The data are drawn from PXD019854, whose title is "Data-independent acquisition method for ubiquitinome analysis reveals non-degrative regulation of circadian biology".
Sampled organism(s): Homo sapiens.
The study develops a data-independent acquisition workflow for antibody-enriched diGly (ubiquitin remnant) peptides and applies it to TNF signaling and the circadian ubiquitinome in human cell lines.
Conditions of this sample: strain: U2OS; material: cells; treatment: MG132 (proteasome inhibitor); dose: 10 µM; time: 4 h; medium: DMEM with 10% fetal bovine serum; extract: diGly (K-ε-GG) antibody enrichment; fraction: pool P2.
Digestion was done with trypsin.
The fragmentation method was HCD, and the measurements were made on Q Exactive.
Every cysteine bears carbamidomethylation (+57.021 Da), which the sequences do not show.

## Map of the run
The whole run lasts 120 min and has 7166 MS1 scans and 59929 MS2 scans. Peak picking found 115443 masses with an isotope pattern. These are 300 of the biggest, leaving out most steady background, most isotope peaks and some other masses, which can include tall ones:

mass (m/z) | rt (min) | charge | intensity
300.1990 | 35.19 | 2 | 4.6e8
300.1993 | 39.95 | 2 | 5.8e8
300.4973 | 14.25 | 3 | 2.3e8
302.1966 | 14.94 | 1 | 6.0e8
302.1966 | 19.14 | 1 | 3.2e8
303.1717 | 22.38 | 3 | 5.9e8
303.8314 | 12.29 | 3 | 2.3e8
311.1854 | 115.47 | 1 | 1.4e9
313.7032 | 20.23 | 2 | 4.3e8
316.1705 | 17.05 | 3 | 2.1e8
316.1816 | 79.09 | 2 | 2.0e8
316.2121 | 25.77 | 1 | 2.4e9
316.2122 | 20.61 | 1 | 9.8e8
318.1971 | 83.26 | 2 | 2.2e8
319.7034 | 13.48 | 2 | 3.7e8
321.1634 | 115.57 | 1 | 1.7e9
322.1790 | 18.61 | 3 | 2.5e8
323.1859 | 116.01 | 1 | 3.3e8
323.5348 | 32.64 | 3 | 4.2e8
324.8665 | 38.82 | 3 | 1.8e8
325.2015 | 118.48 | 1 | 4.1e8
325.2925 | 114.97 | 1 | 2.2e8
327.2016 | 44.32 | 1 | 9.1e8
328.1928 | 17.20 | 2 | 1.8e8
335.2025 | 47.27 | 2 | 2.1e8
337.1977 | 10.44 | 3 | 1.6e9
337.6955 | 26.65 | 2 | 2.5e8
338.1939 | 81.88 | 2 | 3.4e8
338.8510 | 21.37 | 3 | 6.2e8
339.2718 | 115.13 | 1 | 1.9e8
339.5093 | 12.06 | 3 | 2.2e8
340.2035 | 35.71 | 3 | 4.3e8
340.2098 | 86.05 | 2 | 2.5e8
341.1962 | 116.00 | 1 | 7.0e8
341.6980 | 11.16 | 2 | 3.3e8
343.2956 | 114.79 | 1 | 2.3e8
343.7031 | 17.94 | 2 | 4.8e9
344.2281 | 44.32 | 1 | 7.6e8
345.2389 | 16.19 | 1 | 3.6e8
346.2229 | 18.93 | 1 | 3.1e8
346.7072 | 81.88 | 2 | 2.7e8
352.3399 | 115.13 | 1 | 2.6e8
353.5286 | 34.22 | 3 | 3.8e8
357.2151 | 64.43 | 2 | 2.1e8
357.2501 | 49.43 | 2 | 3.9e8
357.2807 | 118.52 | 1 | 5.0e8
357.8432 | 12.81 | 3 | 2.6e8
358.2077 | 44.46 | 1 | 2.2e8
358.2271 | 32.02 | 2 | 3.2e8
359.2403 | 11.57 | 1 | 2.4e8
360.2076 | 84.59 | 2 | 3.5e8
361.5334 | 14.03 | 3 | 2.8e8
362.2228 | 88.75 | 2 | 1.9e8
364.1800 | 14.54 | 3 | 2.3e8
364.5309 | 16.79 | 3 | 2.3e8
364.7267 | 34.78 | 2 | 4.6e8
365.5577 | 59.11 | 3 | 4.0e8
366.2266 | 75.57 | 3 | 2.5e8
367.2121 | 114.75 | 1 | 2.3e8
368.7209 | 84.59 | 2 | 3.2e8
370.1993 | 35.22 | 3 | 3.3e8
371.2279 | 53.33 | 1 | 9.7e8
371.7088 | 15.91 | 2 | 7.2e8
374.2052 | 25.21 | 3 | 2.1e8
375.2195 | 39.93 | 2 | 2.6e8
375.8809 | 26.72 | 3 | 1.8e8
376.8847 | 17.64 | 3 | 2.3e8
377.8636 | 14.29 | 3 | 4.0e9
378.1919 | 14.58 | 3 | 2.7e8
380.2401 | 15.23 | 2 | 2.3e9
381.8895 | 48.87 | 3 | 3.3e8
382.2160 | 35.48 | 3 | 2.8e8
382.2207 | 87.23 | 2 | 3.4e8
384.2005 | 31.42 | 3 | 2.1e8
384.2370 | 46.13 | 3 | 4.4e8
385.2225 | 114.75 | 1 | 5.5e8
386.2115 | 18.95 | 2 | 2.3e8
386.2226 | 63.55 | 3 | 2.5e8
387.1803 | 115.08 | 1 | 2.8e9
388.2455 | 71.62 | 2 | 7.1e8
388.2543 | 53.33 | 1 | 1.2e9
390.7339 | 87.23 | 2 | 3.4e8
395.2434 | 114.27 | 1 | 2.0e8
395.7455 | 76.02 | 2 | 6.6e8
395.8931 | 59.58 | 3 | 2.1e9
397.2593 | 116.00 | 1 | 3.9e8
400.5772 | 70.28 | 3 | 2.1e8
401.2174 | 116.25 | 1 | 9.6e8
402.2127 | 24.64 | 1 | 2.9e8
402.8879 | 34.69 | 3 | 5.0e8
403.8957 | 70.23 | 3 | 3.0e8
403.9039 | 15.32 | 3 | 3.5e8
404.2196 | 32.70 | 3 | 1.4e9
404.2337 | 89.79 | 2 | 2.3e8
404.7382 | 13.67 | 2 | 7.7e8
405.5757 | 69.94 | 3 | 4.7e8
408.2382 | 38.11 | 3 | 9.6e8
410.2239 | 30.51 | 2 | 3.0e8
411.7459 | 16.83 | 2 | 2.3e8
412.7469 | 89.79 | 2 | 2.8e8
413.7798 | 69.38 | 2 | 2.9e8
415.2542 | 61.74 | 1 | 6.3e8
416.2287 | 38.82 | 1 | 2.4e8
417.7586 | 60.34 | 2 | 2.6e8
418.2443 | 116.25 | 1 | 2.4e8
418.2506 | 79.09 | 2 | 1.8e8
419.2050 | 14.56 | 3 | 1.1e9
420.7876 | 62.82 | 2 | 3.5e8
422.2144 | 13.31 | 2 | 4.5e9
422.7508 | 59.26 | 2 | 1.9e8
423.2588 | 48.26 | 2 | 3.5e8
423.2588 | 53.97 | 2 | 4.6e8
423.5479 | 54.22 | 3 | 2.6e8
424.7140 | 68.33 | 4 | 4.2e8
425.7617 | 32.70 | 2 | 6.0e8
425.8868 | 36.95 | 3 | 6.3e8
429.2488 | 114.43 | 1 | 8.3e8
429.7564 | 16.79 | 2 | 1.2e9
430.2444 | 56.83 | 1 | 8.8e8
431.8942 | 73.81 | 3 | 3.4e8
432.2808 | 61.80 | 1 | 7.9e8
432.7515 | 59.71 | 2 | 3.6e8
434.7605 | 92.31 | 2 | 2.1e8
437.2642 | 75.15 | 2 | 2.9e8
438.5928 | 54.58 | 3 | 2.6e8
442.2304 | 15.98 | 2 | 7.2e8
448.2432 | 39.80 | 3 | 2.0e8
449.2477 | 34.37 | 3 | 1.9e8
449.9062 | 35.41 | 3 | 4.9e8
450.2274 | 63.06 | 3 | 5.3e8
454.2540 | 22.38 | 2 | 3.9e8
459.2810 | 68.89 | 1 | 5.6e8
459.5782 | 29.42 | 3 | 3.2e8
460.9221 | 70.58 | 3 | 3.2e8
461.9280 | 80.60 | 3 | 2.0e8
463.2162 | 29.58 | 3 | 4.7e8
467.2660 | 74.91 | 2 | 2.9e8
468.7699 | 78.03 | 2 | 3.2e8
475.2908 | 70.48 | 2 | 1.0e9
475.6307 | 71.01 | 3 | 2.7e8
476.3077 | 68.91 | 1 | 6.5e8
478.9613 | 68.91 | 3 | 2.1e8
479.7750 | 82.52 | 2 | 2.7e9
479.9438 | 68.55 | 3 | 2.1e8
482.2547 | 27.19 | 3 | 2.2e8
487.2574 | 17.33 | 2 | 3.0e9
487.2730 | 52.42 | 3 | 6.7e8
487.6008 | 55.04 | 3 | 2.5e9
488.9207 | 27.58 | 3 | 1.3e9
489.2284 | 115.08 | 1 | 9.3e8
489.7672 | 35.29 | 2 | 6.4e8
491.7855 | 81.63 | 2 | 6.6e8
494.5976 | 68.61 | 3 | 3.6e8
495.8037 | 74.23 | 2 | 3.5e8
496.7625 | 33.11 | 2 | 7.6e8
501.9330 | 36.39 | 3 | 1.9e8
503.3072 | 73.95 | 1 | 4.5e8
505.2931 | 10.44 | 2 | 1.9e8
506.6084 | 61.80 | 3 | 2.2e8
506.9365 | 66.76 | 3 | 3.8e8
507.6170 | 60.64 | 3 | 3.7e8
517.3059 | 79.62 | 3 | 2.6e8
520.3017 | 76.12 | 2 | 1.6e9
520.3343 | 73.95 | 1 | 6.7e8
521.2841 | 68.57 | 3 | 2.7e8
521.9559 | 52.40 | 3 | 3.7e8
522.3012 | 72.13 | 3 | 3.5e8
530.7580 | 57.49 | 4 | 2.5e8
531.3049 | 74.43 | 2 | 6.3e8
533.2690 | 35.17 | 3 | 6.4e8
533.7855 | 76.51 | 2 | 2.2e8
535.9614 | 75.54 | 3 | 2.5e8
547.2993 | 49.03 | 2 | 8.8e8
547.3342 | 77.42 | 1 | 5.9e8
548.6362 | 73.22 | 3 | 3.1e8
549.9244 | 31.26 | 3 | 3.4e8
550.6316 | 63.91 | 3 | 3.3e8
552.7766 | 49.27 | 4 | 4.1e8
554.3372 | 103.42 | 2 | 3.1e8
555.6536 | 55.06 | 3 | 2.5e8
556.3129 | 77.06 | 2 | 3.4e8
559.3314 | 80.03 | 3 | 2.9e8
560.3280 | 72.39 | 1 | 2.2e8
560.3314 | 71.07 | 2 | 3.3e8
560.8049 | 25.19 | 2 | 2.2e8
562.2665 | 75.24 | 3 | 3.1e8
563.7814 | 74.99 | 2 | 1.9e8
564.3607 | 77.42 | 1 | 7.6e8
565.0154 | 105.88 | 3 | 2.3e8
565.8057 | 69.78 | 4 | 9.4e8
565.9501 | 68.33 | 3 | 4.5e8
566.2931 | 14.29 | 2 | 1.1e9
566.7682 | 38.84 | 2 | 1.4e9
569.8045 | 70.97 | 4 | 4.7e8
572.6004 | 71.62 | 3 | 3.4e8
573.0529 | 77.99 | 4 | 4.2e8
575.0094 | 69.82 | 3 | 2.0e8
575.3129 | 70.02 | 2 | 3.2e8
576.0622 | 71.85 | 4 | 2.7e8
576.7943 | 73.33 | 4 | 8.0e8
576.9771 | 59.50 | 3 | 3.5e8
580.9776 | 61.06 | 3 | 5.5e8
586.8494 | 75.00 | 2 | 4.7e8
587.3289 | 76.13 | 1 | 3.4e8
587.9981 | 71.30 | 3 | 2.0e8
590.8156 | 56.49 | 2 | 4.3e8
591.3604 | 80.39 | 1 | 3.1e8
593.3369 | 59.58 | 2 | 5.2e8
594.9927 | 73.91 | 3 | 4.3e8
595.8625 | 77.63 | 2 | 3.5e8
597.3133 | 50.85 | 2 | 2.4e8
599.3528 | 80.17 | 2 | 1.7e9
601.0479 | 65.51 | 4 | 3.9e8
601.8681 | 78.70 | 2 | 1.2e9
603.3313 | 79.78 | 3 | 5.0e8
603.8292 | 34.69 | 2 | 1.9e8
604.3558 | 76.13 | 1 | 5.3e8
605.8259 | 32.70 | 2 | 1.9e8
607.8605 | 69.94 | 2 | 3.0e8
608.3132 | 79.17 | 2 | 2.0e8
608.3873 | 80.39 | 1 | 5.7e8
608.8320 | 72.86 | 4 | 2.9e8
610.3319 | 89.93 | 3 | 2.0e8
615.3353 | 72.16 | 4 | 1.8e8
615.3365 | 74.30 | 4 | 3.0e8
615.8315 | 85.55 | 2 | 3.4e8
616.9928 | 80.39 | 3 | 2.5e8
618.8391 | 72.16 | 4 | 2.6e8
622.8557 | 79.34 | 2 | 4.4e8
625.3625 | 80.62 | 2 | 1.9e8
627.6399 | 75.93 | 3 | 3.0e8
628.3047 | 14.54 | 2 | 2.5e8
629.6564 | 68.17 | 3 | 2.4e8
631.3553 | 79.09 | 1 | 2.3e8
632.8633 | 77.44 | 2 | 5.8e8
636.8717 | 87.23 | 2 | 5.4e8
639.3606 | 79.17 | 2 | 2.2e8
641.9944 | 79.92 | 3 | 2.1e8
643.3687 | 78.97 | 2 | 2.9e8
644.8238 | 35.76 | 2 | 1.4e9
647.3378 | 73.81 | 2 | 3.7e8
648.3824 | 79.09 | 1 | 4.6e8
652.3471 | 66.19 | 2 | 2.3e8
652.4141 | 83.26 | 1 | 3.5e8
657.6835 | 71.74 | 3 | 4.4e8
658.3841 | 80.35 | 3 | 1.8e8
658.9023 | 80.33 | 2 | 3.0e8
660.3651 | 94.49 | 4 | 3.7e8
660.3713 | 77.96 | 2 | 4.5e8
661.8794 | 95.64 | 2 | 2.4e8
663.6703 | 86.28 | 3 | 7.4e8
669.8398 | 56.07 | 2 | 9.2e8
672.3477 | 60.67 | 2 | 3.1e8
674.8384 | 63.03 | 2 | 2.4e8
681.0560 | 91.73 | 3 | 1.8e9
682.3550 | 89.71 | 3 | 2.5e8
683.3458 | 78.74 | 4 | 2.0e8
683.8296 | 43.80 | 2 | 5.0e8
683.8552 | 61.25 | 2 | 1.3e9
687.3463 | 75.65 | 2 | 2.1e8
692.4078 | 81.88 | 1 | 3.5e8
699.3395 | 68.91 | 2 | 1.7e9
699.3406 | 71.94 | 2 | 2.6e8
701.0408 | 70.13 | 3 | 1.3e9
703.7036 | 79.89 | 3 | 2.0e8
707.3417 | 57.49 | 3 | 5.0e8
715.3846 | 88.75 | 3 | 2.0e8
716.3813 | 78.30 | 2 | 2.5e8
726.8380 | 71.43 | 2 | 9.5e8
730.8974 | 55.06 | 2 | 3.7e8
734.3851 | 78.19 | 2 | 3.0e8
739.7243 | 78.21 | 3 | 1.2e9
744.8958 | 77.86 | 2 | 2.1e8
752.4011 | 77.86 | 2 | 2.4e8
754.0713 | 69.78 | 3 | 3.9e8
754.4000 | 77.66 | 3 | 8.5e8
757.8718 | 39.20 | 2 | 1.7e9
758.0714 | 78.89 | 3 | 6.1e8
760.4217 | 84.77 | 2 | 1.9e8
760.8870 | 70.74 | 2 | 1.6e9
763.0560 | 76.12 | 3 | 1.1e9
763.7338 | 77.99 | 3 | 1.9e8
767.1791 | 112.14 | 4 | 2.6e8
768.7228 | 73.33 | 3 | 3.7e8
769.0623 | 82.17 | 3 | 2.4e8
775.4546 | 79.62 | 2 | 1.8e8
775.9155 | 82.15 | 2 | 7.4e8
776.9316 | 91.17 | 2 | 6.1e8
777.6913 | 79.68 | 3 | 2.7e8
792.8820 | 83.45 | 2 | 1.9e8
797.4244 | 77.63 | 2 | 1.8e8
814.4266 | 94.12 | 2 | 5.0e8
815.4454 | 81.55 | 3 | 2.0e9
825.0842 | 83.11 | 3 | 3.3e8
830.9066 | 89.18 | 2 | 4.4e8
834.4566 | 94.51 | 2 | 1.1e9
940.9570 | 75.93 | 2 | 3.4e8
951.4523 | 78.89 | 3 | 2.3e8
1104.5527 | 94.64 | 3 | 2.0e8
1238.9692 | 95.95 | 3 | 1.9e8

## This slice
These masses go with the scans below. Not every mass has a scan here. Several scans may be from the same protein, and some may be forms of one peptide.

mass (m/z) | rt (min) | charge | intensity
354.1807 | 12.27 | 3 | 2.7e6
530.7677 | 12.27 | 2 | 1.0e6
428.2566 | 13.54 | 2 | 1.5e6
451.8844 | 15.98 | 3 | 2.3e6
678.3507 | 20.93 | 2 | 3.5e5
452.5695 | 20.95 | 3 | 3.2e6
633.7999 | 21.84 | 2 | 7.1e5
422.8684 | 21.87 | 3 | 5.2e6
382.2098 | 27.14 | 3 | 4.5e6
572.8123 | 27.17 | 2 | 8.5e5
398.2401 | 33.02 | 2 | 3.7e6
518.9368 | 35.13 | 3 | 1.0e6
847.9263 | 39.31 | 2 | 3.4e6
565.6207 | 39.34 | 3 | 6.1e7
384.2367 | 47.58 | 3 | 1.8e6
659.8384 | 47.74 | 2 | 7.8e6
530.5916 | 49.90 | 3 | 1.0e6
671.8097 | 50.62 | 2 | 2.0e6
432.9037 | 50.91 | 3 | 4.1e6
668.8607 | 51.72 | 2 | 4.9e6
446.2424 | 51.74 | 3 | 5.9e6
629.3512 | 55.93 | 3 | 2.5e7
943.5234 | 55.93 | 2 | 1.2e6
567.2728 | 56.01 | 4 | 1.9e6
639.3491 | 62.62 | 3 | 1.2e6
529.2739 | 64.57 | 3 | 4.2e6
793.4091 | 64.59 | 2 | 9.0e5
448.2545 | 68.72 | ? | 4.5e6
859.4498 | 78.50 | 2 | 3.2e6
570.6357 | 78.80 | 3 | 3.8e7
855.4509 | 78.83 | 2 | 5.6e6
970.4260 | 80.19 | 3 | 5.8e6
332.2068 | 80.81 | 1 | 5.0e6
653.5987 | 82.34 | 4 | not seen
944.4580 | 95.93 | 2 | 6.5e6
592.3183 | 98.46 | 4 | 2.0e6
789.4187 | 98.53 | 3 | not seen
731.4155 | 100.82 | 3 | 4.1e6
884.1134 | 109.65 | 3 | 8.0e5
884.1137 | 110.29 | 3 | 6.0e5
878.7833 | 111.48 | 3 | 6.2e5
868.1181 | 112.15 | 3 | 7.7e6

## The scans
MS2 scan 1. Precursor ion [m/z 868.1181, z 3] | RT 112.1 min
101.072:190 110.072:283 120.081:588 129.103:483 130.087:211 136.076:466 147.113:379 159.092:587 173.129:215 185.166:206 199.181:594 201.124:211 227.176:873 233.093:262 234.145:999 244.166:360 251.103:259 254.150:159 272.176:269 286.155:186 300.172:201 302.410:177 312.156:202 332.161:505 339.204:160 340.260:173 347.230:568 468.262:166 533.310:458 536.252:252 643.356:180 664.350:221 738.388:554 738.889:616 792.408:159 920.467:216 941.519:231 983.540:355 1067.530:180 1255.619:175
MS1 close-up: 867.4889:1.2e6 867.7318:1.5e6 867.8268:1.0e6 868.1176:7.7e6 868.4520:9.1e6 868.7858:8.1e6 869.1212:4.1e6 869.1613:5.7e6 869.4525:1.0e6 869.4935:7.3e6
Assignments:
  147.113 y1
  234.145 y2
  347.230 y3
  533.310 y4
  664.350 y5
  792.408 y6
  920.467 y7
  1067.530 y8
  1255.619 y10
  251.103 b2
  536.252 b4
  129.103 y1-H2O
  130.087 y1-NH3
  233.093 b2-H2O
  332.161 b3-H2O
  173.129 internal SI-CO
  199.181 internal IL-CO
  201.124 internal SI
  227.176 internal IL
  272.176 internal WI-CO
  286.155 internal VW
  300.172 internal WI
  101.072 Imm-Q
  120.081 Imm-F
  136.076 Imm-Y
  159.092 Imm-W
Sequences that fit:
#1 YSVWIGGSILASLSTFQQMWISK | confident

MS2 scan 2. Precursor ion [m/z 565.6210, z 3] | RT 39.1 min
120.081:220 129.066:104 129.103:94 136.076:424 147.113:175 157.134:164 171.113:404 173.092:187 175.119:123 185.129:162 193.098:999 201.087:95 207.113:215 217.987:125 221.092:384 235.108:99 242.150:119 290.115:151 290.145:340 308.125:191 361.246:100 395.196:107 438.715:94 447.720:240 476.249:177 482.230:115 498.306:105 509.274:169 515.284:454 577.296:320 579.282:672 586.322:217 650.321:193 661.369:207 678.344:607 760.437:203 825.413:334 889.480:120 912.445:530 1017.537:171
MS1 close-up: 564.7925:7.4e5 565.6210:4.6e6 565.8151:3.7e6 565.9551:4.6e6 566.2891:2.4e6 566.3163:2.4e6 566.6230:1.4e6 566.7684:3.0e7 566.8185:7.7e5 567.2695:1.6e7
Assignments:
  147.113 y1
  395.196 y3
  482.230 y4
  579.282 y5
  290.145 y5 2+
  650.321 y6
  129.103 y1-H2O
  515.284 y5-CH4SO
  586.322 y6-CH4SO
Sequences that fit:
#1 M(ox)QK(gg)EITALAPSTM(ox)K | probable
Apparently also in the isolation window: LGAEVYHTLK (2+, m/z 565.81): b2 171.113, b3 242.150, y3 361.246, y4 498.306, y5 661.369, y6 760.437, y7 889.480, y9 1017.537

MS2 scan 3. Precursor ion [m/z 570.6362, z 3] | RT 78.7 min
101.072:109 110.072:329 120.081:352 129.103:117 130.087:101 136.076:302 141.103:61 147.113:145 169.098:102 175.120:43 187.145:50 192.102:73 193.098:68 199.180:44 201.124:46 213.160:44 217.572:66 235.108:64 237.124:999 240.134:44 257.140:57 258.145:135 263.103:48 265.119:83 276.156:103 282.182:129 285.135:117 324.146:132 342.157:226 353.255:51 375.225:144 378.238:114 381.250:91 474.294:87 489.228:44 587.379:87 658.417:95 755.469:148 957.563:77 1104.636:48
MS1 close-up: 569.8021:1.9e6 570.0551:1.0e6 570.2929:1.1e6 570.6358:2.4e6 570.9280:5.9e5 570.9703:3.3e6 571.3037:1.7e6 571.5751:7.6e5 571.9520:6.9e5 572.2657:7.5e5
Assignments:
  147.113 y1
  276.156 y2
  375.225 y3
  474.294 y4
  587.379 y5
  658.417 y6
  755.469 y7
  378.238 y7 2+
  957.563 y9
  1104.636 y10
  265.119 b2
  129.103 y1-H2O
  130.087 y1-NH3
  258.145 y2-H2O
  237.124 a2
  141.103 internal PA-CO
  169.098 internal PA
  213.160 internal LV
  257.140 internal FH-CO
  282.182 internal PAL
  285.135 internal FH
  342.157 internal GFH
  381.250 internal PALV
  489.228 internal GFHF
  110.072 Imm-H
  120.081 Imm-F
  136.076 Imm-Y
Sequences that fit:
#1 TYGFHFTTPALVVEK | confident

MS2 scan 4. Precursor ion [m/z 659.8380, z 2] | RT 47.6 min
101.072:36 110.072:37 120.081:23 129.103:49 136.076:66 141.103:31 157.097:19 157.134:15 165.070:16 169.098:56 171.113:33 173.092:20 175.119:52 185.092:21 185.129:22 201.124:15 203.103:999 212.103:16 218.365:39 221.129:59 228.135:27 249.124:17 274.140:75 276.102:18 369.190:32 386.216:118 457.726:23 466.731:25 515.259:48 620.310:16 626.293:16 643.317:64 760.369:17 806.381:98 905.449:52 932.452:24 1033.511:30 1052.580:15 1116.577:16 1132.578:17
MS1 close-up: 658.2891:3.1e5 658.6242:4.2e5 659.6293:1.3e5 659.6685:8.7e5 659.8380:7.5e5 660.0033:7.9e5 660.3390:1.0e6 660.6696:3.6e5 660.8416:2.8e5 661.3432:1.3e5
Assignments:
  203.103 y2
  274.140 y3
  276.102 b2
  760.369 b5
  932.452 b7
  466.731 b7 2+
  1116.577 b9
  185.092 y2-H2O
  212.103 b2-CH4SO
  457.726 b7-H2O 2+
  1052.580 b9-CH4SO
  141.103 internal AP-CO
  157.134 internal AL-CO
  169.098 internal AP
  173.092 internal TA
  185.129 internal AL
  101.072 Imm-Q
Sequences that fit:
#1 M(ox)QK(gg)EITALAPS | confident

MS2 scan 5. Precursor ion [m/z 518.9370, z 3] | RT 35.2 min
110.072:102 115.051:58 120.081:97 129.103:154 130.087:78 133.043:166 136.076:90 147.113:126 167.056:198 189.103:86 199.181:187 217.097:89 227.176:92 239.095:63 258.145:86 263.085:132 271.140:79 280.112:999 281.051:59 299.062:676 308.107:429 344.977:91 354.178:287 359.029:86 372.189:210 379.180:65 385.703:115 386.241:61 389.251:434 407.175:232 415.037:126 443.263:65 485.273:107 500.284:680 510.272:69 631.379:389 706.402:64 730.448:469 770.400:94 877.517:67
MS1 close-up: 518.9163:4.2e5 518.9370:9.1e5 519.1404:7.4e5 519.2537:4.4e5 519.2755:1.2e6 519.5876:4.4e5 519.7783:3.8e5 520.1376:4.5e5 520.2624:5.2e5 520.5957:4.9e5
Assignments:
  147.113 y1
  389.251 y2
  770.400 y5
  385.703 y5 2+
  129.103 y1-H2O
  130.087 y1-NH3
  706.402 y5-CH4SO
  110.072 Imm-H
Sequences that fit:
#1 SNDELLLPHM(ox)K(gg)K | possible

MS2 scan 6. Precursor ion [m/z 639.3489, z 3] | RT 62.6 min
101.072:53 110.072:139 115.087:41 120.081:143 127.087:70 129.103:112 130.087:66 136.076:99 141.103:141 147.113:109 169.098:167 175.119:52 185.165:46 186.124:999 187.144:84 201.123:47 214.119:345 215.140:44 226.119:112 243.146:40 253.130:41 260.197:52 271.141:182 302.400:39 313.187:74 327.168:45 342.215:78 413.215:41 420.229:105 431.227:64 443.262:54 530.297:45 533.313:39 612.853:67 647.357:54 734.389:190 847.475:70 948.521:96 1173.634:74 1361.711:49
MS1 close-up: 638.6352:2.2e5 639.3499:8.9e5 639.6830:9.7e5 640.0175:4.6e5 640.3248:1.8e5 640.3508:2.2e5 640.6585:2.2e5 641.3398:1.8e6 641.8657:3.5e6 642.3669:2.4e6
Assignments:
  147.113 y1
  260.197 y2
  420.229 y3
  533.313 y4
  647.357 y5
  734.389 y6
  847.475 y7
  948.521 y8
  1173.634 y10
  1361.711 y12
  214.119 b2
  313.187 b3
  129.103 y1-H2O
  130.087 y1-NH3
  186.124 a2
  187.144 internal TL-CO
  201.123 internal LS
  215.140 internal TL
  226.119 internal PQ
  327.168 internal PQT
  342.215 internal VK(gg)
  413.215 internal K(gg)TS-H2O
  431.227 internal K(gg)TS
  443.262 internal VK(gg)T
  530.297 internal VK(gg)TS
  101.072 Imm-Q
Sequences that fit:
#1 NVVK(gg)TSPQTLSNLCLK | confident

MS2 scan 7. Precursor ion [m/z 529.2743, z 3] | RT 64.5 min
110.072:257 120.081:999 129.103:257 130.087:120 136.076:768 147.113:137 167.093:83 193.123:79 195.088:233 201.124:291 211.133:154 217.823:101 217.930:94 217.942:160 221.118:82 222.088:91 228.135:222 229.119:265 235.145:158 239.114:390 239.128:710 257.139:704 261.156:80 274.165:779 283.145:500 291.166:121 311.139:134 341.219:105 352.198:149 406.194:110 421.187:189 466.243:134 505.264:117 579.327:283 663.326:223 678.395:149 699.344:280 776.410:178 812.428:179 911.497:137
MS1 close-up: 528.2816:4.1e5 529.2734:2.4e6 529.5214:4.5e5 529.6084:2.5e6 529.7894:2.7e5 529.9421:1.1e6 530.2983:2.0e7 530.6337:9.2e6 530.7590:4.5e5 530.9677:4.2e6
Assignments:
  147.113 y1
  261.156 y2
  421.187 y3
  663.326 y4
  776.410 y5
  311.139 b2
  129.103 y1-H2O
  130.087 y1-NH3
  283.145 a2
  120.081 Imm-F
  136.076 Imm-Y
Sequences that fit:
#1 FYVEASILK(gg)CNK | confident

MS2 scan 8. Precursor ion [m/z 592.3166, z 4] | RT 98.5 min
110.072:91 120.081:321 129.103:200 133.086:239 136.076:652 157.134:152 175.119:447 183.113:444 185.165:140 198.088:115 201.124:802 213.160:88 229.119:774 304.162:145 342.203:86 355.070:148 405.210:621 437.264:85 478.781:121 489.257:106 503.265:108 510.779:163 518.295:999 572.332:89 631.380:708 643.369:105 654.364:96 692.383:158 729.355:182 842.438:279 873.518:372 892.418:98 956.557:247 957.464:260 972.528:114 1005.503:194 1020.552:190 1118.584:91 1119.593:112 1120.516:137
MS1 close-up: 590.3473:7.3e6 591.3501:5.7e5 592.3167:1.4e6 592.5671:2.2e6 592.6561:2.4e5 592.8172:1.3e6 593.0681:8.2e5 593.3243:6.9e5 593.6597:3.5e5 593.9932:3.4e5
Assignments:
  175.119 y1
  304.162 y2
  405.210 y3
  518.295 y4
  631.380 y5
  873.518 y6
  437.264 y6 2+
  1020.552 y7
  510.779 y7 2+
  229.119 b2
  342.203 b3
  956.557 y7-CH4SO
  478.781 y7-CH4SO 2+
  972.528 b16-H2O 2+
  201.124 a2
  503.265 internal LM(ox)K(gg)
  136.076 Imm-Y
Sequences that fit:
#1 LDLAGRDLTDYLM(ox)K(gg)ILTER | confident

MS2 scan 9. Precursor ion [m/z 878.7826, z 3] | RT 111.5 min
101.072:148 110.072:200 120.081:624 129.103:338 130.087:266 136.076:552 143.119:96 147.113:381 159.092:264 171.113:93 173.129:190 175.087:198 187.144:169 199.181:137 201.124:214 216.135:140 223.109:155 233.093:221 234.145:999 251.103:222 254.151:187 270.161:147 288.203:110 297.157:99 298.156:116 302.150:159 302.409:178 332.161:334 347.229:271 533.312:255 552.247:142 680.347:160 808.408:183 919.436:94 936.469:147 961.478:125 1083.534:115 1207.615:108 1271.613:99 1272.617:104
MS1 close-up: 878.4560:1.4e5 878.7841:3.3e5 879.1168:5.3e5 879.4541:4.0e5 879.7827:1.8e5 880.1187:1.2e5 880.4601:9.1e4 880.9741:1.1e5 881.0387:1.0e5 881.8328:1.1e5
Against scan 1, this peptide measures about 31.99 Da heavier. Recurring here: scan 1's b2, y1, y2, y3 and y4.
Assignments:
  147.113 y1
  234.145 y2
  347.229 y3
  533.312 y4
  680.347 y5
  808.408 y6
  936.469 y7
  1083.534 y8
  1271.613 y10
  251.103 b2
  552.247 b4
  129.103 y1-H2O
  130.087 y1-NH3
  216.135 y2-H2O
  919.436 y7-NH3
  1207.615 y10-CH4SO
  233.093 b2-H2O
  332.161 b3-H2O
  961.478 b9-H2O
  223.109 a2
  143.119 internal IG-CO
  171.113 internal IG
  173.129 internal SI-CO
  201.124 internal SI
  302.150 internal VW(ox)
  101.072 Imm-Q
  120.081 Imm-F
  136.076 Imm-Y
  159.092 Imm-W
  1272.617 y10 M+1
Sequences that fit:
#1 YSVW(ox)IGGSILASLSTFQQM(ox)WISK | likely

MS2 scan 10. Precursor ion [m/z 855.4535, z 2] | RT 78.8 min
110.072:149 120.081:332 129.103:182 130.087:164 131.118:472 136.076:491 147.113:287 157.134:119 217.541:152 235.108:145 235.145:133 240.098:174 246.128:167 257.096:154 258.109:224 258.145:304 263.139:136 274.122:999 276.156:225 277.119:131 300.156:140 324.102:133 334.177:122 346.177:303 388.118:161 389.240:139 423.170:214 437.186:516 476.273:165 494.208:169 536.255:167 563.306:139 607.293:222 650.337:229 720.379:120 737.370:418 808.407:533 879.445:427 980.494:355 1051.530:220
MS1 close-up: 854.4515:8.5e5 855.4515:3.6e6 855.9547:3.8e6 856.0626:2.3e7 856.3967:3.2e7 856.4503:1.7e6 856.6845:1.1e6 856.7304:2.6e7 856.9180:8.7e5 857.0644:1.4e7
Assignments:
  147.113 y1
  276.156 y2
  129.103 y1-H2O
  130.087 y1-NH3
  258.145 y2-H2O
  110.072 Imm-H
  120.081 Imm-F
  136.076 Imm-Y
Sequences that fit:
#1 TYGFHFTTPALVVEK | possible
#2 KMPFSYPQQITIEK | unlikely
Apparently also in the isolation window: LCYVALDFEQEM(ox)ATAASSSSLEK (3+, m/z 856.06): b2 274.122, y3 389.240, b3 437.186, y4 476.273, b4 536.255, y5 563.306, b5 607.293, y6 650.337, b6 720.379, y7 737.370, y8 808.407, y9 879.445, y10 980.494, y11 1051.530

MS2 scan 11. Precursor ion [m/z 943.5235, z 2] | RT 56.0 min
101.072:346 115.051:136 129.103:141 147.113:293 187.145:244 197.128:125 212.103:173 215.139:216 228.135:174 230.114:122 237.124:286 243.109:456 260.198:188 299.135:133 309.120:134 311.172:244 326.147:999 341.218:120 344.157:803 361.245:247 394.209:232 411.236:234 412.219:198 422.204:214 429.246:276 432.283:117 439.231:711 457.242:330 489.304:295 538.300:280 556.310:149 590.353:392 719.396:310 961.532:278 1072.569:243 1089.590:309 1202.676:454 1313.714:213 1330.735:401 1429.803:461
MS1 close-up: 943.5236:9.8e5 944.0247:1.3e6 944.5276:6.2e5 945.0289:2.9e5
Assignments:
  147.113 y1
  260.198 y2
  361.245 y3
  432.283 y4
  489.304 y5
  590.353 y6
  719.396 y7
  961.532 y8
  1089.590 y9
  1202.676 y10
  1330.735 y11
  1429.803 y12
  115.051 b2
  243.109 b3
  344.157 b4
  457.242 b5
  556.310 b6
  129.103 y1-H2O
  1072.569 y9-NH3
  1313.714 y11-NH3
  326.147 b4-H2O
  439.231 b5-H2O
  538.300 b6-H2O
  429.246 a5
  187.145 internal TI-CO
  197.128 internal TI-H2O
  212.103 internal QT-H2O
  215.139 internal TI
  228.135 internal VQ
  230.114 internal QT
  341.218 internal IVQ
  101.072 Imm-Q
Sequences that fit:
#1 GGQTIVQLQK(gg)ETGATIK | confident

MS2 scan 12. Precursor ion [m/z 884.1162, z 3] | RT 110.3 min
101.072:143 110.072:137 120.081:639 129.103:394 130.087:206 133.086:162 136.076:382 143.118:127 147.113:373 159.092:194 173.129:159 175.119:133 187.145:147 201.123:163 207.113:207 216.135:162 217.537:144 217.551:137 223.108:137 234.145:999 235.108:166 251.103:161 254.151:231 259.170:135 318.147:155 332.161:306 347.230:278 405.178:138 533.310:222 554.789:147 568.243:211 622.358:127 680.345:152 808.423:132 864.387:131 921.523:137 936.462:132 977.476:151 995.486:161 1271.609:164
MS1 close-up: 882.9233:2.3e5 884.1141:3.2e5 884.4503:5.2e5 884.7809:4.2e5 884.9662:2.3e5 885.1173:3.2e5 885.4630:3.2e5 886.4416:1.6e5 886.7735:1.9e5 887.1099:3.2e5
Assignments:
  147.113 y1
  234.145 y2
  347.230 y3
  533.310 y4
  680.345 y5
  936.462 y7
  1271.609 y10
  251.103 b2
  568.243 b4
  995.486 b9
  129.103 y1-H2O
  130.087 y1-NH3
  216.135 y2-H2O
  332.161 b3-H2O
  864.387 b8-H2O
  977.476 b9-H2O
  223.108 a2
  173.129 internal SI-CO
  201.123 internal SI
  318.147 internal VW(diox)
  405.178 internal SVW(diox)
  101.072 Imm-Q
  120.081 Imm-F
  136.076 Imm-Y
  159.092 Imm-W
Sequences that fit:
#1 YSVW(diox)IGGSILASLSTFQQM(ox)WISK | possible

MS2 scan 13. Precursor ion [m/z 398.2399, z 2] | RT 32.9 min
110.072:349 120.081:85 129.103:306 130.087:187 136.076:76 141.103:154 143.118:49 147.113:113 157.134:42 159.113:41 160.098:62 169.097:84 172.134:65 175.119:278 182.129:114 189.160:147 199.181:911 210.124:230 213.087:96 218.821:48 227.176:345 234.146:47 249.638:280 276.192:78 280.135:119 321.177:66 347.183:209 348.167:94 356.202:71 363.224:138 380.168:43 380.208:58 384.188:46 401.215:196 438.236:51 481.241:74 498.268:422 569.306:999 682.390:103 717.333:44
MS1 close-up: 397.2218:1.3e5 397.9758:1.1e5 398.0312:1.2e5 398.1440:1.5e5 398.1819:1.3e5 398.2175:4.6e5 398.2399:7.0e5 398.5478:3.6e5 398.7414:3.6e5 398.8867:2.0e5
Assignments:
  175.119 y1
  401.215 y3
  498.268 y4
  249.638 y4 2+
  569.306 y5
  682.390 y6
  227.176 b2
  384.188 y3-NH3
  481.241 y4-NH3
  199.181 a2
  141.103 internal AP-CO
  169.097 internal AP
Sequences that fit:
#1 IIAPPER | probable

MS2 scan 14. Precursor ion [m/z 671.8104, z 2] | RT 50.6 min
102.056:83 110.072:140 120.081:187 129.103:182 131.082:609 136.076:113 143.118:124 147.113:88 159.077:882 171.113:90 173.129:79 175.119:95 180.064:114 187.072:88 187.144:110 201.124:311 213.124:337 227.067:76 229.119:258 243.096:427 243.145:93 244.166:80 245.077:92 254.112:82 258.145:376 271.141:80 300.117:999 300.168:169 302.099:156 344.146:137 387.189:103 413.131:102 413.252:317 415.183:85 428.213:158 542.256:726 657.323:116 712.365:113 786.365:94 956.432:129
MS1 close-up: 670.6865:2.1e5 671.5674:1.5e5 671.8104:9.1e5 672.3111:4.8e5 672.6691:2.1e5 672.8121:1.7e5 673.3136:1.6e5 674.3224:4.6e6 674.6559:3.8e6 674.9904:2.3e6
Assignments: no assignments
Sequences that fit: unknown

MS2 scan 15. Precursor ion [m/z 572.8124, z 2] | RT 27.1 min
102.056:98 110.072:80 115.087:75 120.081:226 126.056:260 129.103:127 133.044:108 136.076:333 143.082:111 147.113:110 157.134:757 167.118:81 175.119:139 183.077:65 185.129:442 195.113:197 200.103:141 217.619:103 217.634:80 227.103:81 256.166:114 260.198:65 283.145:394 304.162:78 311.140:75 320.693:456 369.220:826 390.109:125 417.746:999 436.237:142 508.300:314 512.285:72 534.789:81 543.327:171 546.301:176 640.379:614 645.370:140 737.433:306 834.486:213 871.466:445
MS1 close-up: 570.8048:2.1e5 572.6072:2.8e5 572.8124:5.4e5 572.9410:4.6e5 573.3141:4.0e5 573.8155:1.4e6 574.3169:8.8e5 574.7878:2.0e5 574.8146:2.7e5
Assignments:
  147.113 y1
  543.327 y4
  640.379 y5
  320.693 y5 2+
  737.433 y6
  369.220 y6 2+
  834.486 y7
  417.746 y7 2+
  311.140 b2
  129.103 y1-H2O
  283.145 a2
  167.118 internal PP-CO
  195.113 internal PP
  120.081 Imm-F
  136.076 Imm-Y
Sequences that fit:
#1 FYPPPPK(gg)GK | confident

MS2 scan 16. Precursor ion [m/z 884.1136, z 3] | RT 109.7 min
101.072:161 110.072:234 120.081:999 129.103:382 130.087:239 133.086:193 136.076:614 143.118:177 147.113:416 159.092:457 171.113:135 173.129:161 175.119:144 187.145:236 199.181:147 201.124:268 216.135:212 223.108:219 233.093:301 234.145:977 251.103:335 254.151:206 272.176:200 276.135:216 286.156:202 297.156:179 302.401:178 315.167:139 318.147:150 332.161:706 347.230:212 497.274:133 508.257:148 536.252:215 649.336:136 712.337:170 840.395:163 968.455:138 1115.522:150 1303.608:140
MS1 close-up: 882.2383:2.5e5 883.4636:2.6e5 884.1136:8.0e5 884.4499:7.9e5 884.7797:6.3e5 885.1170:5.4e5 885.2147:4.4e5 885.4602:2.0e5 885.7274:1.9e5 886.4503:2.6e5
Relative to scan 1, the neutral mass is about 47.99 Da heavier. Recurring here: that scan's b2, b4, y1, y2 and y3. Moved by the same mass: scan 1's y5 to 712.337, y6 to 840.395, y7 to 968.455, y8 to 1115.522, y10 to 1303.608.
Assignments:
  147.113 y1
  234.145 y2
  347.230 y3
  712.337 y5
  840.395 y6
  968.455 y7
  1115.522 y8
  1303.608 y10
  251.103 b2
  536.252 b4
  649.336 b5
  129.103 y1-H2O
  130.087 y1-NH3
  216.135 y2-H2O
  233.093 b2-H2O
  332.161 b3-H2O
  223.108 a2
  508.257 a4
  143.118 internal IG-CO
  171.113 internal IG
  173.129 internal SI-CO
  201.124 internal SI
  276.135 internal FQ
  286.156 internal VW
  315.167 internal IGGS
  101.072 Imm-Q
  120.081 Imm-F
  136.076 Imm-Y
  159.092 Imm-W
Sequences that fit:
#1 YSVWIGGSILASLSTFQQM(ox)W(diox)ISK | probable

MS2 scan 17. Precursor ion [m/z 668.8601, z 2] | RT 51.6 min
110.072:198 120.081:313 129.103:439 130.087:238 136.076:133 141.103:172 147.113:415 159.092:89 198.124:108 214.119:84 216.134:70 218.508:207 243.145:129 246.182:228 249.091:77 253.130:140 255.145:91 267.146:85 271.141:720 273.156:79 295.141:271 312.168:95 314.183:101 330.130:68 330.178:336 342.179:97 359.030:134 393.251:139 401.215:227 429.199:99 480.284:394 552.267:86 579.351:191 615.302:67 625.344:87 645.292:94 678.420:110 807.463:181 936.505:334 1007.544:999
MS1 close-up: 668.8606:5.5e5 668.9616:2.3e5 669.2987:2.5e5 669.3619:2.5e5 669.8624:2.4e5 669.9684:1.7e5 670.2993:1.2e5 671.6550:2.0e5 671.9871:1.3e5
Assignments:
  147.113 y1
  246.182 y2
  393.251 y3
  480.284 y4
  579.351 y5
  678.420 y6
  807.463 y7
  936.505 y8
  1007.544 y9
  625.344 y10 2+
  330.178 b2
  401.215 b3
  129.103 y1-H2O
  130.087 y1-NH3
  312.168 b2-H2O
  314.183 internal K(gg)A
  330.130 internal AEE
  429.199 internal AEEV
  120.081 Imm-F
Sequences that fit:
#1 SK(gg)AEEVVSFVK | confident

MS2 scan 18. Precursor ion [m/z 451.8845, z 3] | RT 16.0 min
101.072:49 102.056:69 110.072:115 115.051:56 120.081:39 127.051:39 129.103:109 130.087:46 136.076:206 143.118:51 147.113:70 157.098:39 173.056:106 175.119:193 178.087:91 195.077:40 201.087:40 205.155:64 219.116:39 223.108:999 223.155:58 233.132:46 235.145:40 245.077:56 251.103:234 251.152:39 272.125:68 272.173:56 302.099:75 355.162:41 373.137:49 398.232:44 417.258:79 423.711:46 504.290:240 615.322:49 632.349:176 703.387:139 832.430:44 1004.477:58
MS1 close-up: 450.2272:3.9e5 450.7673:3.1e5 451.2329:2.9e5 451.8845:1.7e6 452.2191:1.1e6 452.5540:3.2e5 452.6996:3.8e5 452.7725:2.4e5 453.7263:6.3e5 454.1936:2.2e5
Assignments:
  175.119 y1
  417.258 y2
  504.290 y3
  632.349 y4
  703.387 y5
  832.430 y6
  1004.477 y8
  251.103 b2
  615.322 y4-NH3
  223.108 a2
  129.103 internal VG-CO
  157.098 internal VG
  173.056 internal GD
  201.087 internal EA
  245.077 internal DE
  272.125 internal VGD
  302.099 internal GDE
  373.137 internal GDEA
  101.072 Imm-Q
  102.056 Imm-E
  136.076 Imm-Y
Sequences that fit:
#1 SYVGDEAQSK(gg)R | confident

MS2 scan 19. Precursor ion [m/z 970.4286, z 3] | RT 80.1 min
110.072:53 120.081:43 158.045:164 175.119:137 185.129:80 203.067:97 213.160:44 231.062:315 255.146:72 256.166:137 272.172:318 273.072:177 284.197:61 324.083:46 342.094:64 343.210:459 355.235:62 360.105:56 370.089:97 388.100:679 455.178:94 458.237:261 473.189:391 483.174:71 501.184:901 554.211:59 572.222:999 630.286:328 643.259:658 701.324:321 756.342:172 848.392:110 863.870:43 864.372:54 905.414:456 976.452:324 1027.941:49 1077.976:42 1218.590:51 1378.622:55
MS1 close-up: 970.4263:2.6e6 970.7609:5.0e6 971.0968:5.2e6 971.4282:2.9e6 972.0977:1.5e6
Assignments:
  175.119 y1
  272.172 y2
  343.210 y3
  458.237 y4
  630.286 y6
  701.324 y7
  848.392 y8
  905.414 y9
  976.452 y10
  1218.590 y11
  1378.622 y12
  863.870 y16 2+
  1027.941 y19 2+
  158.045 b1
  273.072 b2
  388.100 b3
  501.184 b4
  572.222 b5
  643.259 b6
  756.342 b7
  255.146 y2-NH3
  370.089 b3-H2O
  483.174 b4-H2O
  554.211 b5-H2O
  360.105 a3
  473.189 a4
  185.129 internal IA
  203.067 internal DD-CO
  213.160 internal LV
  231.062 internal DD
  256.166 internal IAA
  284.197 internal ALV
  355.235 internal AALV
  120.081 Imm-F
  864.372 y16 2+ M+1
Sequences that fit:
#1 (ac)-DDDIAALVVDNGSGM(ox)CK(gg)AGFAGDDAPR | confident

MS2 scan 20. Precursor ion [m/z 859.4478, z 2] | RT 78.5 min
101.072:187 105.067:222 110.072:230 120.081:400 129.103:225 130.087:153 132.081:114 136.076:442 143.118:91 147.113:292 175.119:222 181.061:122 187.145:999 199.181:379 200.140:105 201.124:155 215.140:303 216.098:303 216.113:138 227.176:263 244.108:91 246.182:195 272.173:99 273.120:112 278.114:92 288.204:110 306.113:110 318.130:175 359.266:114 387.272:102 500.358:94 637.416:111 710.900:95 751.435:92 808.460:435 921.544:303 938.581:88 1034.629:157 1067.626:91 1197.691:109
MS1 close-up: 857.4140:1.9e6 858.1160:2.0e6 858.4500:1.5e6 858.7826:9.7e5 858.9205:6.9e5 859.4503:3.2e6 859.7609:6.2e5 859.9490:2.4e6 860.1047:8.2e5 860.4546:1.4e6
Assignments:
  147.113 y1
  246.182 y2
  359.266 y3
  751.435 y7
  808.460 y8
  921.544 y9
  1034.629 y10
  1197.691 y11
  216.098 b2
  273.120 b3
  129.103 y1-H2O
  130.087 y1-NH3
  306.113 internal GTM(ox)
  101.072 Imm-Q
  120.081 Imm-F
  136.076 Imm-Y
Sequences that fit:
#1 SQGTM(ox)YLLGSGTFIVK | confident

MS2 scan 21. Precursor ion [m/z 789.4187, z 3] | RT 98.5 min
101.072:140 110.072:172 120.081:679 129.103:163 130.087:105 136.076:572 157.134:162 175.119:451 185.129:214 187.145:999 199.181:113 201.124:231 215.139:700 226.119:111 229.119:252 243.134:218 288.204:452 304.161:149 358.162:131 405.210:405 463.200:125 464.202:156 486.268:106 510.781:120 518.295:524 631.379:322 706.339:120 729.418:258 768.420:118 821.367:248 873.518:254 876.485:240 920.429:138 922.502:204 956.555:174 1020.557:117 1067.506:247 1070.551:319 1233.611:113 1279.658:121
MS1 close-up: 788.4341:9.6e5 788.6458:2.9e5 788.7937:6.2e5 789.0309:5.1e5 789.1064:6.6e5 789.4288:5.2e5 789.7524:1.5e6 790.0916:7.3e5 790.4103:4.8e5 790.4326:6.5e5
The same neutral mass as scan 8, in a different charge state and at about the same time. Shared peaks include that scan's y1, y2, y3, y4, y5, y6, y7 and y7 2+.
Assignments:
  175.119 y1
  304.161 y2
  405.210 y3
  518.295 y4
  631.379 y5
  873.518 y6
  1020.557 y7
  510.781 y7 2+
  229.119 b2
  1070.551 b10
  1233.611 b11
  956.555 y7-CH4SO
  201.124 a2
  486.268 internal RDLT
  136.076 Imm-Y
Sequences that fit:
#1 LDLAGRDLTDYLM(ox)K(gg)ILTER | confident

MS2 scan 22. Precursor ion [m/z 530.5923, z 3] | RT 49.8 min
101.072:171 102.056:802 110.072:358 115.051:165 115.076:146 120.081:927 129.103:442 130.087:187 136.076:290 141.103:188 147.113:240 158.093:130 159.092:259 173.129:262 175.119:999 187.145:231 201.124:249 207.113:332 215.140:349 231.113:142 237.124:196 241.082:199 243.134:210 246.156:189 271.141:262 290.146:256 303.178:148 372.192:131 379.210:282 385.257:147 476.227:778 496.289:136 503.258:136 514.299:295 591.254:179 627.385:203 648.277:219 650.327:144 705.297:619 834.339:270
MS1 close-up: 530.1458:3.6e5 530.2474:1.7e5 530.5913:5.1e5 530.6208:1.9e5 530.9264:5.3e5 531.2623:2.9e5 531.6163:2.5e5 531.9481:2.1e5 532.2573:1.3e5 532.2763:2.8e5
Assignments:
  175.119 y1
  290.146 y2
  476.227 y3
  591.254 y4
  648.277 y5
  705.297 y6
  834.339 y7
  514.299 b4
  627.385 b5
  158.093 y1-NH3
  496.289 b4-H2O
  102.056 Imm-E
  159.092 Imm-W
Sequences that fit:
#1 AK(gg)SLIEEGGDWDR | confident

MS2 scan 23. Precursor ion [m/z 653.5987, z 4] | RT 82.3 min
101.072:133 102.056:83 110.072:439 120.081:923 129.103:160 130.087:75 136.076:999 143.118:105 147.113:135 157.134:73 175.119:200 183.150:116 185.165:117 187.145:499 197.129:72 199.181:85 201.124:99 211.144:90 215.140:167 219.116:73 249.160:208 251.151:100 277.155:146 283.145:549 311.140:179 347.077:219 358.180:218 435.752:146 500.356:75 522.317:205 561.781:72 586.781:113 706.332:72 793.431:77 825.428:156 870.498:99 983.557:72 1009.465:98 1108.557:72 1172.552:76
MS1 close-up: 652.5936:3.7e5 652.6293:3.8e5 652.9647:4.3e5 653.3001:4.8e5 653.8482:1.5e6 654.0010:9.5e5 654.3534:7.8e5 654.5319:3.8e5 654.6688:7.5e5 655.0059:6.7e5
Assignments:
  175.119 y1
  522.317 y4
  1172.552 y10
  586.781 y10 2+
  251.151 b2
  870.498 b8
  435.752 b8 2+
  1108.557 y10-CH4SO
  358.180 internal PLM(ox)
  101.072 Imm-Q
  110.072 Imm-H
  136.076 Imm-Y
Sequences that fit:
#1 LHHLQLGALPLM(ox)VPDM(ox)AGYPHIR | possible

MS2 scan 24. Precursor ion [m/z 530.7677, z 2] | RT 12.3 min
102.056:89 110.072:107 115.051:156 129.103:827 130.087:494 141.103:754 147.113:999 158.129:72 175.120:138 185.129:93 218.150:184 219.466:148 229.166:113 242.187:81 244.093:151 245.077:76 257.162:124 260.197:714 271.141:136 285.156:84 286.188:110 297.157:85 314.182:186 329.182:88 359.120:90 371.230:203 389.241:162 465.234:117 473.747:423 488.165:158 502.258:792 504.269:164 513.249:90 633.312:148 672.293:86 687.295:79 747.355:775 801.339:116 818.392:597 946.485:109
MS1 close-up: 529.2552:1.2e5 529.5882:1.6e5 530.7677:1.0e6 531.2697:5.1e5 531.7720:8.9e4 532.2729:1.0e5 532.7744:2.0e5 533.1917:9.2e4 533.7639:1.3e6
Assignments:
  147.113 y1
  260.197 y2
  389.241 y3
  504.269 y4
  633.312 y5
  747.355 y6
  818.392 y7
  314.182 b2
  672.293 b5
  801.339 b6
  129.103 y1-H2O
  130.087 y1-NH3
  242.187 y2-H2O
  371.230 y3-H2O
  297.157 b2-NH3
  286.188 a2
  244.093 internal NE
  245.077 internal ED
  359.120 internal NED
  488.165 internal NEDE
  102.056 Imm-E
Sequences that fit:
#1 K(gg)ANEDELK | confident

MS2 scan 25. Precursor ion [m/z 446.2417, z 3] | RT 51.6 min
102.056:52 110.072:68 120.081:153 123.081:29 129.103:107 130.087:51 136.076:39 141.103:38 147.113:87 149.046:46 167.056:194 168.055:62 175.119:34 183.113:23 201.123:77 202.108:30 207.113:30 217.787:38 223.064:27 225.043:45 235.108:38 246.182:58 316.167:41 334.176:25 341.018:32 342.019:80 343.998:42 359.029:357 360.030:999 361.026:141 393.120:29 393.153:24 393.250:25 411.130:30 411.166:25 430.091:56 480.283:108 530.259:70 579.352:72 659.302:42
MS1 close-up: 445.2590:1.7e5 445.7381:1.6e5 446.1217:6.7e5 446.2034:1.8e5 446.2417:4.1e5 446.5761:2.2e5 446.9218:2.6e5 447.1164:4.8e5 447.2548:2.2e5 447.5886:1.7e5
The same neutral mass as scan 17, at another charge and at about the same time. Shared peaks include scan 17's y1, y2, y3, y4 and y5.
Assignments:
  147.113 y1
  246.182 y2
  393.250 y3
  480.283 y4
  579.352 y5
  530.259 b4
  659.302 b5
  129.103 y1-H2O
  130.087 y1-NH3
  102.056 Imm-E
  120.081 Imm-F
Sequences that fit:
#1 SK(gg)AEEVVSFVK | confident

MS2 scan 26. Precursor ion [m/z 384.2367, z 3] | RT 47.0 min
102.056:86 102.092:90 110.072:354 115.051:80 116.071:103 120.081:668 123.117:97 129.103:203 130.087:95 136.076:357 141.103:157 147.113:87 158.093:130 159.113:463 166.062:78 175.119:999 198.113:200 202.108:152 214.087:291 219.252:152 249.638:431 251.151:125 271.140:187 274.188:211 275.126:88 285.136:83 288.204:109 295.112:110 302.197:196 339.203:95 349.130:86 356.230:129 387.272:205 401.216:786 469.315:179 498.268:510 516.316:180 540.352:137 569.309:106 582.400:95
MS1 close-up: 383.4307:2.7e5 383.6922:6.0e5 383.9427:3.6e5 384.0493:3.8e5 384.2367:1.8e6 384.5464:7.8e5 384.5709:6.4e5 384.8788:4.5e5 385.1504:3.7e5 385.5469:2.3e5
Compared with scan 13, the neutral mass is about 355.22 Da heavier. The peaks in common include that scan's y1, y3, y4, y4 2+ and y5. Moved by the same mass: scan 13's b2 to 582.400 (b4 here).
Assignments:
  175.119 y1
  401.216 y3
  498.268 y4
  249.638 y4 2+
  569.309 y5
  356.230 b2
  469.315 b3
  582.400 b4
  158.093 y1-NH3
  339.203 b2-NH3
  540.352 internal K(gg)IIA
  102.056 Imm-E
Sequences that fit:
#1 IK(gg)IIAPPER | confident

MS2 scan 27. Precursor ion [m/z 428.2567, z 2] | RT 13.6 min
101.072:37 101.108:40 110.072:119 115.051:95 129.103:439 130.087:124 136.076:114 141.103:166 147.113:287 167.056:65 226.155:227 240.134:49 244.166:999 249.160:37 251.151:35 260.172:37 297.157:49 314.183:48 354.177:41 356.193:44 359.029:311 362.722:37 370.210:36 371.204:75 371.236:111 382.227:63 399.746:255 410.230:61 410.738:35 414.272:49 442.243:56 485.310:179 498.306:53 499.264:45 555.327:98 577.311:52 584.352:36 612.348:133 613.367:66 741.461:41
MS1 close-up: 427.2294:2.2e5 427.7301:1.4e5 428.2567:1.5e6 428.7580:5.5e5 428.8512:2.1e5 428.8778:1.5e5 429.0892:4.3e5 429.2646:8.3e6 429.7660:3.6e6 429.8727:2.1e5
Assignments:
  147.113 y1
  244.166 y2
  414.272 y4
  485.310 y5
  613.367 y6
  371.204 b2
  442.243 b3
  499.264 b4
  612.348 b5
  129.103 y1-H2O
  130.087 y1-NH3
  226.155 y2-H2O
  354.177 b2-NH3
  584.352 a5
  370.210 internal QAGI
  101.072 Imm-Q
  101.108 Imm-K
Sequences that fit:
#1 K(gg)QAGIPK | confident

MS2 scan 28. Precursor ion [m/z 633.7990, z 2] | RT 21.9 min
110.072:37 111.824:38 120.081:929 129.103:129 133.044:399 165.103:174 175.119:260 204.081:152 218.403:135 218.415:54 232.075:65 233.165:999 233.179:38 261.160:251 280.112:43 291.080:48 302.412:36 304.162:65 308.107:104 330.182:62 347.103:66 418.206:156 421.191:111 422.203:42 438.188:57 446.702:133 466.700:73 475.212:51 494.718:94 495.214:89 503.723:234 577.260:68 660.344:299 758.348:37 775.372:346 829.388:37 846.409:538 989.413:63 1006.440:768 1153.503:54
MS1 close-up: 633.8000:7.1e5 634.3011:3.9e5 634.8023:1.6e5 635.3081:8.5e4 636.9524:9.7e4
Assignments:
  175.119 y1
  304.162 y2
  418.206 y3
  660.344 y4
  775.372 y5
  846.409 y6
  1006.440 y7
  503.723 y7 2+
  1153.503 y8
  577.260 y8 2+
  261.160 b2
  421.191 b3
  758.348 y5-NH3
  829.388 y6-NH3
  989.413 y7-NH3
  494.718 y7-H2O 2+
  495.214 y7-NH3 2+
  233.165 a2
  204.081 internal CA-CO
  232.075 internal CA
  280.112 internal FC-CO
  308.107 internal FC
  347.103 internal CAD
  120.081 Imm-F
  133.044 Imm-C(cam)
Sequences that fit:
#1 LFCADK(gg)NER | confident

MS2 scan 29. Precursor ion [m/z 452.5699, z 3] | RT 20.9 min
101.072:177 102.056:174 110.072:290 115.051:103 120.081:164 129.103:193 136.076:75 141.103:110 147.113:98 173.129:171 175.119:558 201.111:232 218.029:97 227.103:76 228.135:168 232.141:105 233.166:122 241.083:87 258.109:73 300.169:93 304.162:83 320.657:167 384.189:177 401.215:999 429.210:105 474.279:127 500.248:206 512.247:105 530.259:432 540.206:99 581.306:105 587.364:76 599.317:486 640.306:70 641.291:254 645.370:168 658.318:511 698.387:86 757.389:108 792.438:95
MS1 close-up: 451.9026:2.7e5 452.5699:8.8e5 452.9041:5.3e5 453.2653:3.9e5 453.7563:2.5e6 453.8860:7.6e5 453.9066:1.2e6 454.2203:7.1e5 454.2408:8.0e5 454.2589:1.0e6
Assignments:
  175.119 y1
  304.162 y2
  401.215 y3
  201.111 y3 2+
  530.259 y4
  658.318 y5
  757.389 y6
  300.169 b2
  429.210 b3
  500.248 b4
  599.317 b5
  698.387 b6
  384.189 y3-NH3
  512.247 y4-H2O
  640.306 y5-H2O
  641.291 y5-NH3
  320.657 y5-H2O 2+
  581.306 b5-H2O
  227.103 internal EP
  228.135 internal VQ
  258.109 internal QE
  101.072 Imm-Q
  102.056 Imm-E
Sequences that fit:
#1 GK(gg)EAVVQEPER | confident

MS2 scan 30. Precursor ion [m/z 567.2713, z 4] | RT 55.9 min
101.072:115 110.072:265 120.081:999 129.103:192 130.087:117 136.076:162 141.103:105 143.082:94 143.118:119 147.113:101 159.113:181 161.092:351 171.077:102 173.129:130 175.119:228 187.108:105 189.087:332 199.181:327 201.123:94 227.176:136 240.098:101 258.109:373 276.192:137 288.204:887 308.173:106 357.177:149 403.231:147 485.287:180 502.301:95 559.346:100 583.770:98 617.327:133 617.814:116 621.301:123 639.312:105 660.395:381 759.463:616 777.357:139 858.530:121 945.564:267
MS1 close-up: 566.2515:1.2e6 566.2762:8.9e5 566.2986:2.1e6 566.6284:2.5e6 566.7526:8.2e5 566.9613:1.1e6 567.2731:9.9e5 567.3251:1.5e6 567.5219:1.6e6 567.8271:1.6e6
Assignments:
  175.119 y1
  288.204 y2
  403.231 y3
  502.301 y4
  617.327 y5
  777.357 y6
  583.770 y8 2+
  308.173 b3
  639.312 b6
  621.301 b6-H2O
  143.118 a2
  110.072 Imm-H
  120.081 Imm-F
Sequences that fit:
#1 GIHETTFNSIM(ox)K(gg)CDVDIR | confident

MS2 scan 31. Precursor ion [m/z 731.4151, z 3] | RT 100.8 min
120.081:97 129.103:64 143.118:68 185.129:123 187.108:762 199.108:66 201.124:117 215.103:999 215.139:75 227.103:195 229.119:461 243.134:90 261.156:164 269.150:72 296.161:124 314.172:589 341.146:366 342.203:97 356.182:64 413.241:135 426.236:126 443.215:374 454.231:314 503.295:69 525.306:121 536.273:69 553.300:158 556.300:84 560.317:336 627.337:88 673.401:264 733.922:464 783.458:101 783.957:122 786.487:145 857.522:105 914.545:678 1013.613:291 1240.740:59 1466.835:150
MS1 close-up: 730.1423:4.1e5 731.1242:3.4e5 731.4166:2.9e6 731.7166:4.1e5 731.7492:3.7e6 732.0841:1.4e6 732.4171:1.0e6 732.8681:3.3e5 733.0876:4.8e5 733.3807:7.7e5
Assignments:
  261.156 y3
  503.295 y4
  560.317 y5
  673.401 y6
  786.487 y7
  857.522 y8
  914.545 y9
  1013.613 y10
  1240.740 y12
  1466.835 y14
  733.922 y14 2+
  783.458 y15 2+
  215.103 b2
  314.172 b3
  443.215 b4
  556.300 b5
  627.337 b6
  129.103 y1-H2O
  296.161 b3-H2O
  187.108 a2
  185.129 internal IA
  199.108 internal PE-CO
  201.124 internal VE-CO
  215.139 internal EI-CO
  227.103 internal PE
  229.119 internal VE
  243.134 internal EI
  341.146 internal PEN
  342.203 internal VEI
  413.241 internal VEIA
  454.231 internal PENL
  553.300 internal PENLV
  783.957 y15 2+ M+1
Sequences that fit:
#1 DVVEIAVPENLVGAILGK(gg)GGK | confident

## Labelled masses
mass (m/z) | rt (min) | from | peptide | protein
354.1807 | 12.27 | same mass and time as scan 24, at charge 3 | K(gg)ANEDELK | PSMD6
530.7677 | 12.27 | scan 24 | K(gg)ANEDELK | PSMD6
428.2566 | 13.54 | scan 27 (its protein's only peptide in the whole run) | K(gg)QAGIPK | TRAPPC1 (rests on one peptide)
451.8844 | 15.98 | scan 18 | SYVGDEAQSK(gg)R | ACTB (or a close relative)
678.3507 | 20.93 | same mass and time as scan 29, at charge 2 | GK(gg)EAVVQEPER | DDX27
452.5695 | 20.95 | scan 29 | GK(gg)EAVVQEPER | DDX27
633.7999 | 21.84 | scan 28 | LFCADK(gg)NER | AGO1
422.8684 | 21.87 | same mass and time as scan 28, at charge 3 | LFCADK(gg)NER | AGO1
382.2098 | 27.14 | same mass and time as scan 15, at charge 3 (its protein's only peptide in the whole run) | FYPPPPK(gg)GK | SELENON (rests on one peptide)
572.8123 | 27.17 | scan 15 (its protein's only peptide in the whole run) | FYPPPPK(gg)GK | SELENON (rests on one peptide)
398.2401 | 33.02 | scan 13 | IIAPPER | ACTB (or a close relative)
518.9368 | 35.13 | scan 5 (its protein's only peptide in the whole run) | SNDELLLPHM(ox)K(gg)K (only a guess) | QSER1, if the peptide is right (rests on one peptide)
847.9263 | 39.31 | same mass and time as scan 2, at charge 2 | M(ox)QK(gg)EITALAPSTM(ox)K | ACTB (or a close relative)
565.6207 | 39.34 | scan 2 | M(ox)QK(gg)EITALAPSTM(ox)K | ACTB (or a close relative)
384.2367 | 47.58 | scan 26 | IK(gg)IIAPPER | ACTB (or a close relative)
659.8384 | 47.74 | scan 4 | M(ox)QK(gg)EITALAPS | ACTB (or a close relative)
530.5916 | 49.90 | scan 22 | AK(gg)SLIEEGGDWDR | PSMD6
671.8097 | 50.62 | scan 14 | unknown | -
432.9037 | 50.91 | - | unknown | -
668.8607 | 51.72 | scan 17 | SK(gg)AEEVVSFVK | FUNDC2
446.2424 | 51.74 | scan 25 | SK(gg)AEEVVSFVK | FUNDC2
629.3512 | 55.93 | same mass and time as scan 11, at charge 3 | GGQTIVQLQK(gg)ETGATIK | NOVA1 (or a close relative)
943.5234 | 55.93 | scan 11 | GGQTIVQLQK(gg)ETGATIK | NOVA1 (or a close relative)
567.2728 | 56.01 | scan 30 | GIHETTFNSIM(ox)K(gg)CDVDIR | ACTB (or a close relative)
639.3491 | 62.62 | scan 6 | NVVK(gg)TSPQTLSNLCLK | AGO1 (or a close relative)
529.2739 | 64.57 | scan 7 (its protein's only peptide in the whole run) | FYVEASILK(gg)CNK | VPS35L (rests on one peptide)
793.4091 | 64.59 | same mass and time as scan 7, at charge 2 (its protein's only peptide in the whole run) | FYVEASILK(gg)CNK | VPS35L (rests on one peptide)
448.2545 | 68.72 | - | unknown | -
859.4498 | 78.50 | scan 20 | SQGTM(ox)YLLGSGTFIVK | INPP4A
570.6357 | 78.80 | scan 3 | TYGFHFTTPALVVEK | DYNC1LI2
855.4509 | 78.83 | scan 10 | TYGFHFTTPALVVEK (uncertain) | DYNC1LI2, if the peptide is right
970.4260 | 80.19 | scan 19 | (ac)-DDDIAALVVDNGSGM(ox)CK(gg)AGFAGDDAPR | ACTB
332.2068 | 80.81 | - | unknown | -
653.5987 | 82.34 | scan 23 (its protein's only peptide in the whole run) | LHHLQLGALPLM(ox)VPDM(ox)AGYPHIR (uncertain) | RNF111, if the peptide is right (rests on one peptide)
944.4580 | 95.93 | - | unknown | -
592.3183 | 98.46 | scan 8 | LDLAGRDLTDYLM(ox)K(gg)ILTER | ACTB (or a close relative)
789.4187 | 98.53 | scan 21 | LDLAGRDLTDYLM(ox)K(gg)ILTER | ACTB (or a close relative)
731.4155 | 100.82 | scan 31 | DVVEIAVPENLVGAILGK(gg)GGK | NOVA1
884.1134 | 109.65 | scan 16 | YSVWIGGSILASLSTFQQM(ox)W(diox)ISK | ACTB (or a close relative)
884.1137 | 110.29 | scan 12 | YSVW(diox)IGGSILASLSTFQQM(ox)WISK (only a guess) | ACTB (or a close relative), if the peptide is right
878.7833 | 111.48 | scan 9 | YSVW(ox)IGGSILASLSTFQQM(ox)WISK (uncertain) | ACTB (or a close relative), if the peptide is right
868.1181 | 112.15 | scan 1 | YSVWIGGSILASLSTFQQMWISK | ACTB (or a close relative)

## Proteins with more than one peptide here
- Scans 1, 2, 4, 8, 13, 16, 18, 19, 21, 26 and 30: 9 peptides of Actin, cytoplasmic 1 (ACTB, P60709). These scans cover residues 2-28, 52-62, 178-196, 273-290, 313-335 and 337-359 of its 375 residues. 8 of the peptides could also come from a close relative. Scans 9 and 12 may belong here too.
- Scans 6 and 28: 2 peptides of Protein argonaute-1 (AGO1, Q9UL18). These scans cover residues 549-564 and 713-721 of its 857 residues. 1 of the peptides could also come from a close relative.
- Scans 11 and 31: 2 peptides of RNA-binding protein Nova-1 (NOVA1, P51513). These scans cover residues 68-84 and 422-442 of its 507 residues. 1 of the peptides could also come from a close relative.
- Scans 22 and 24: 2 peptides of 26S proteasome non-ATPase regulatory subunit 6 (PSMD6, Q15008). These scans cover residues 75-82 and 164-176 of its 389 residues.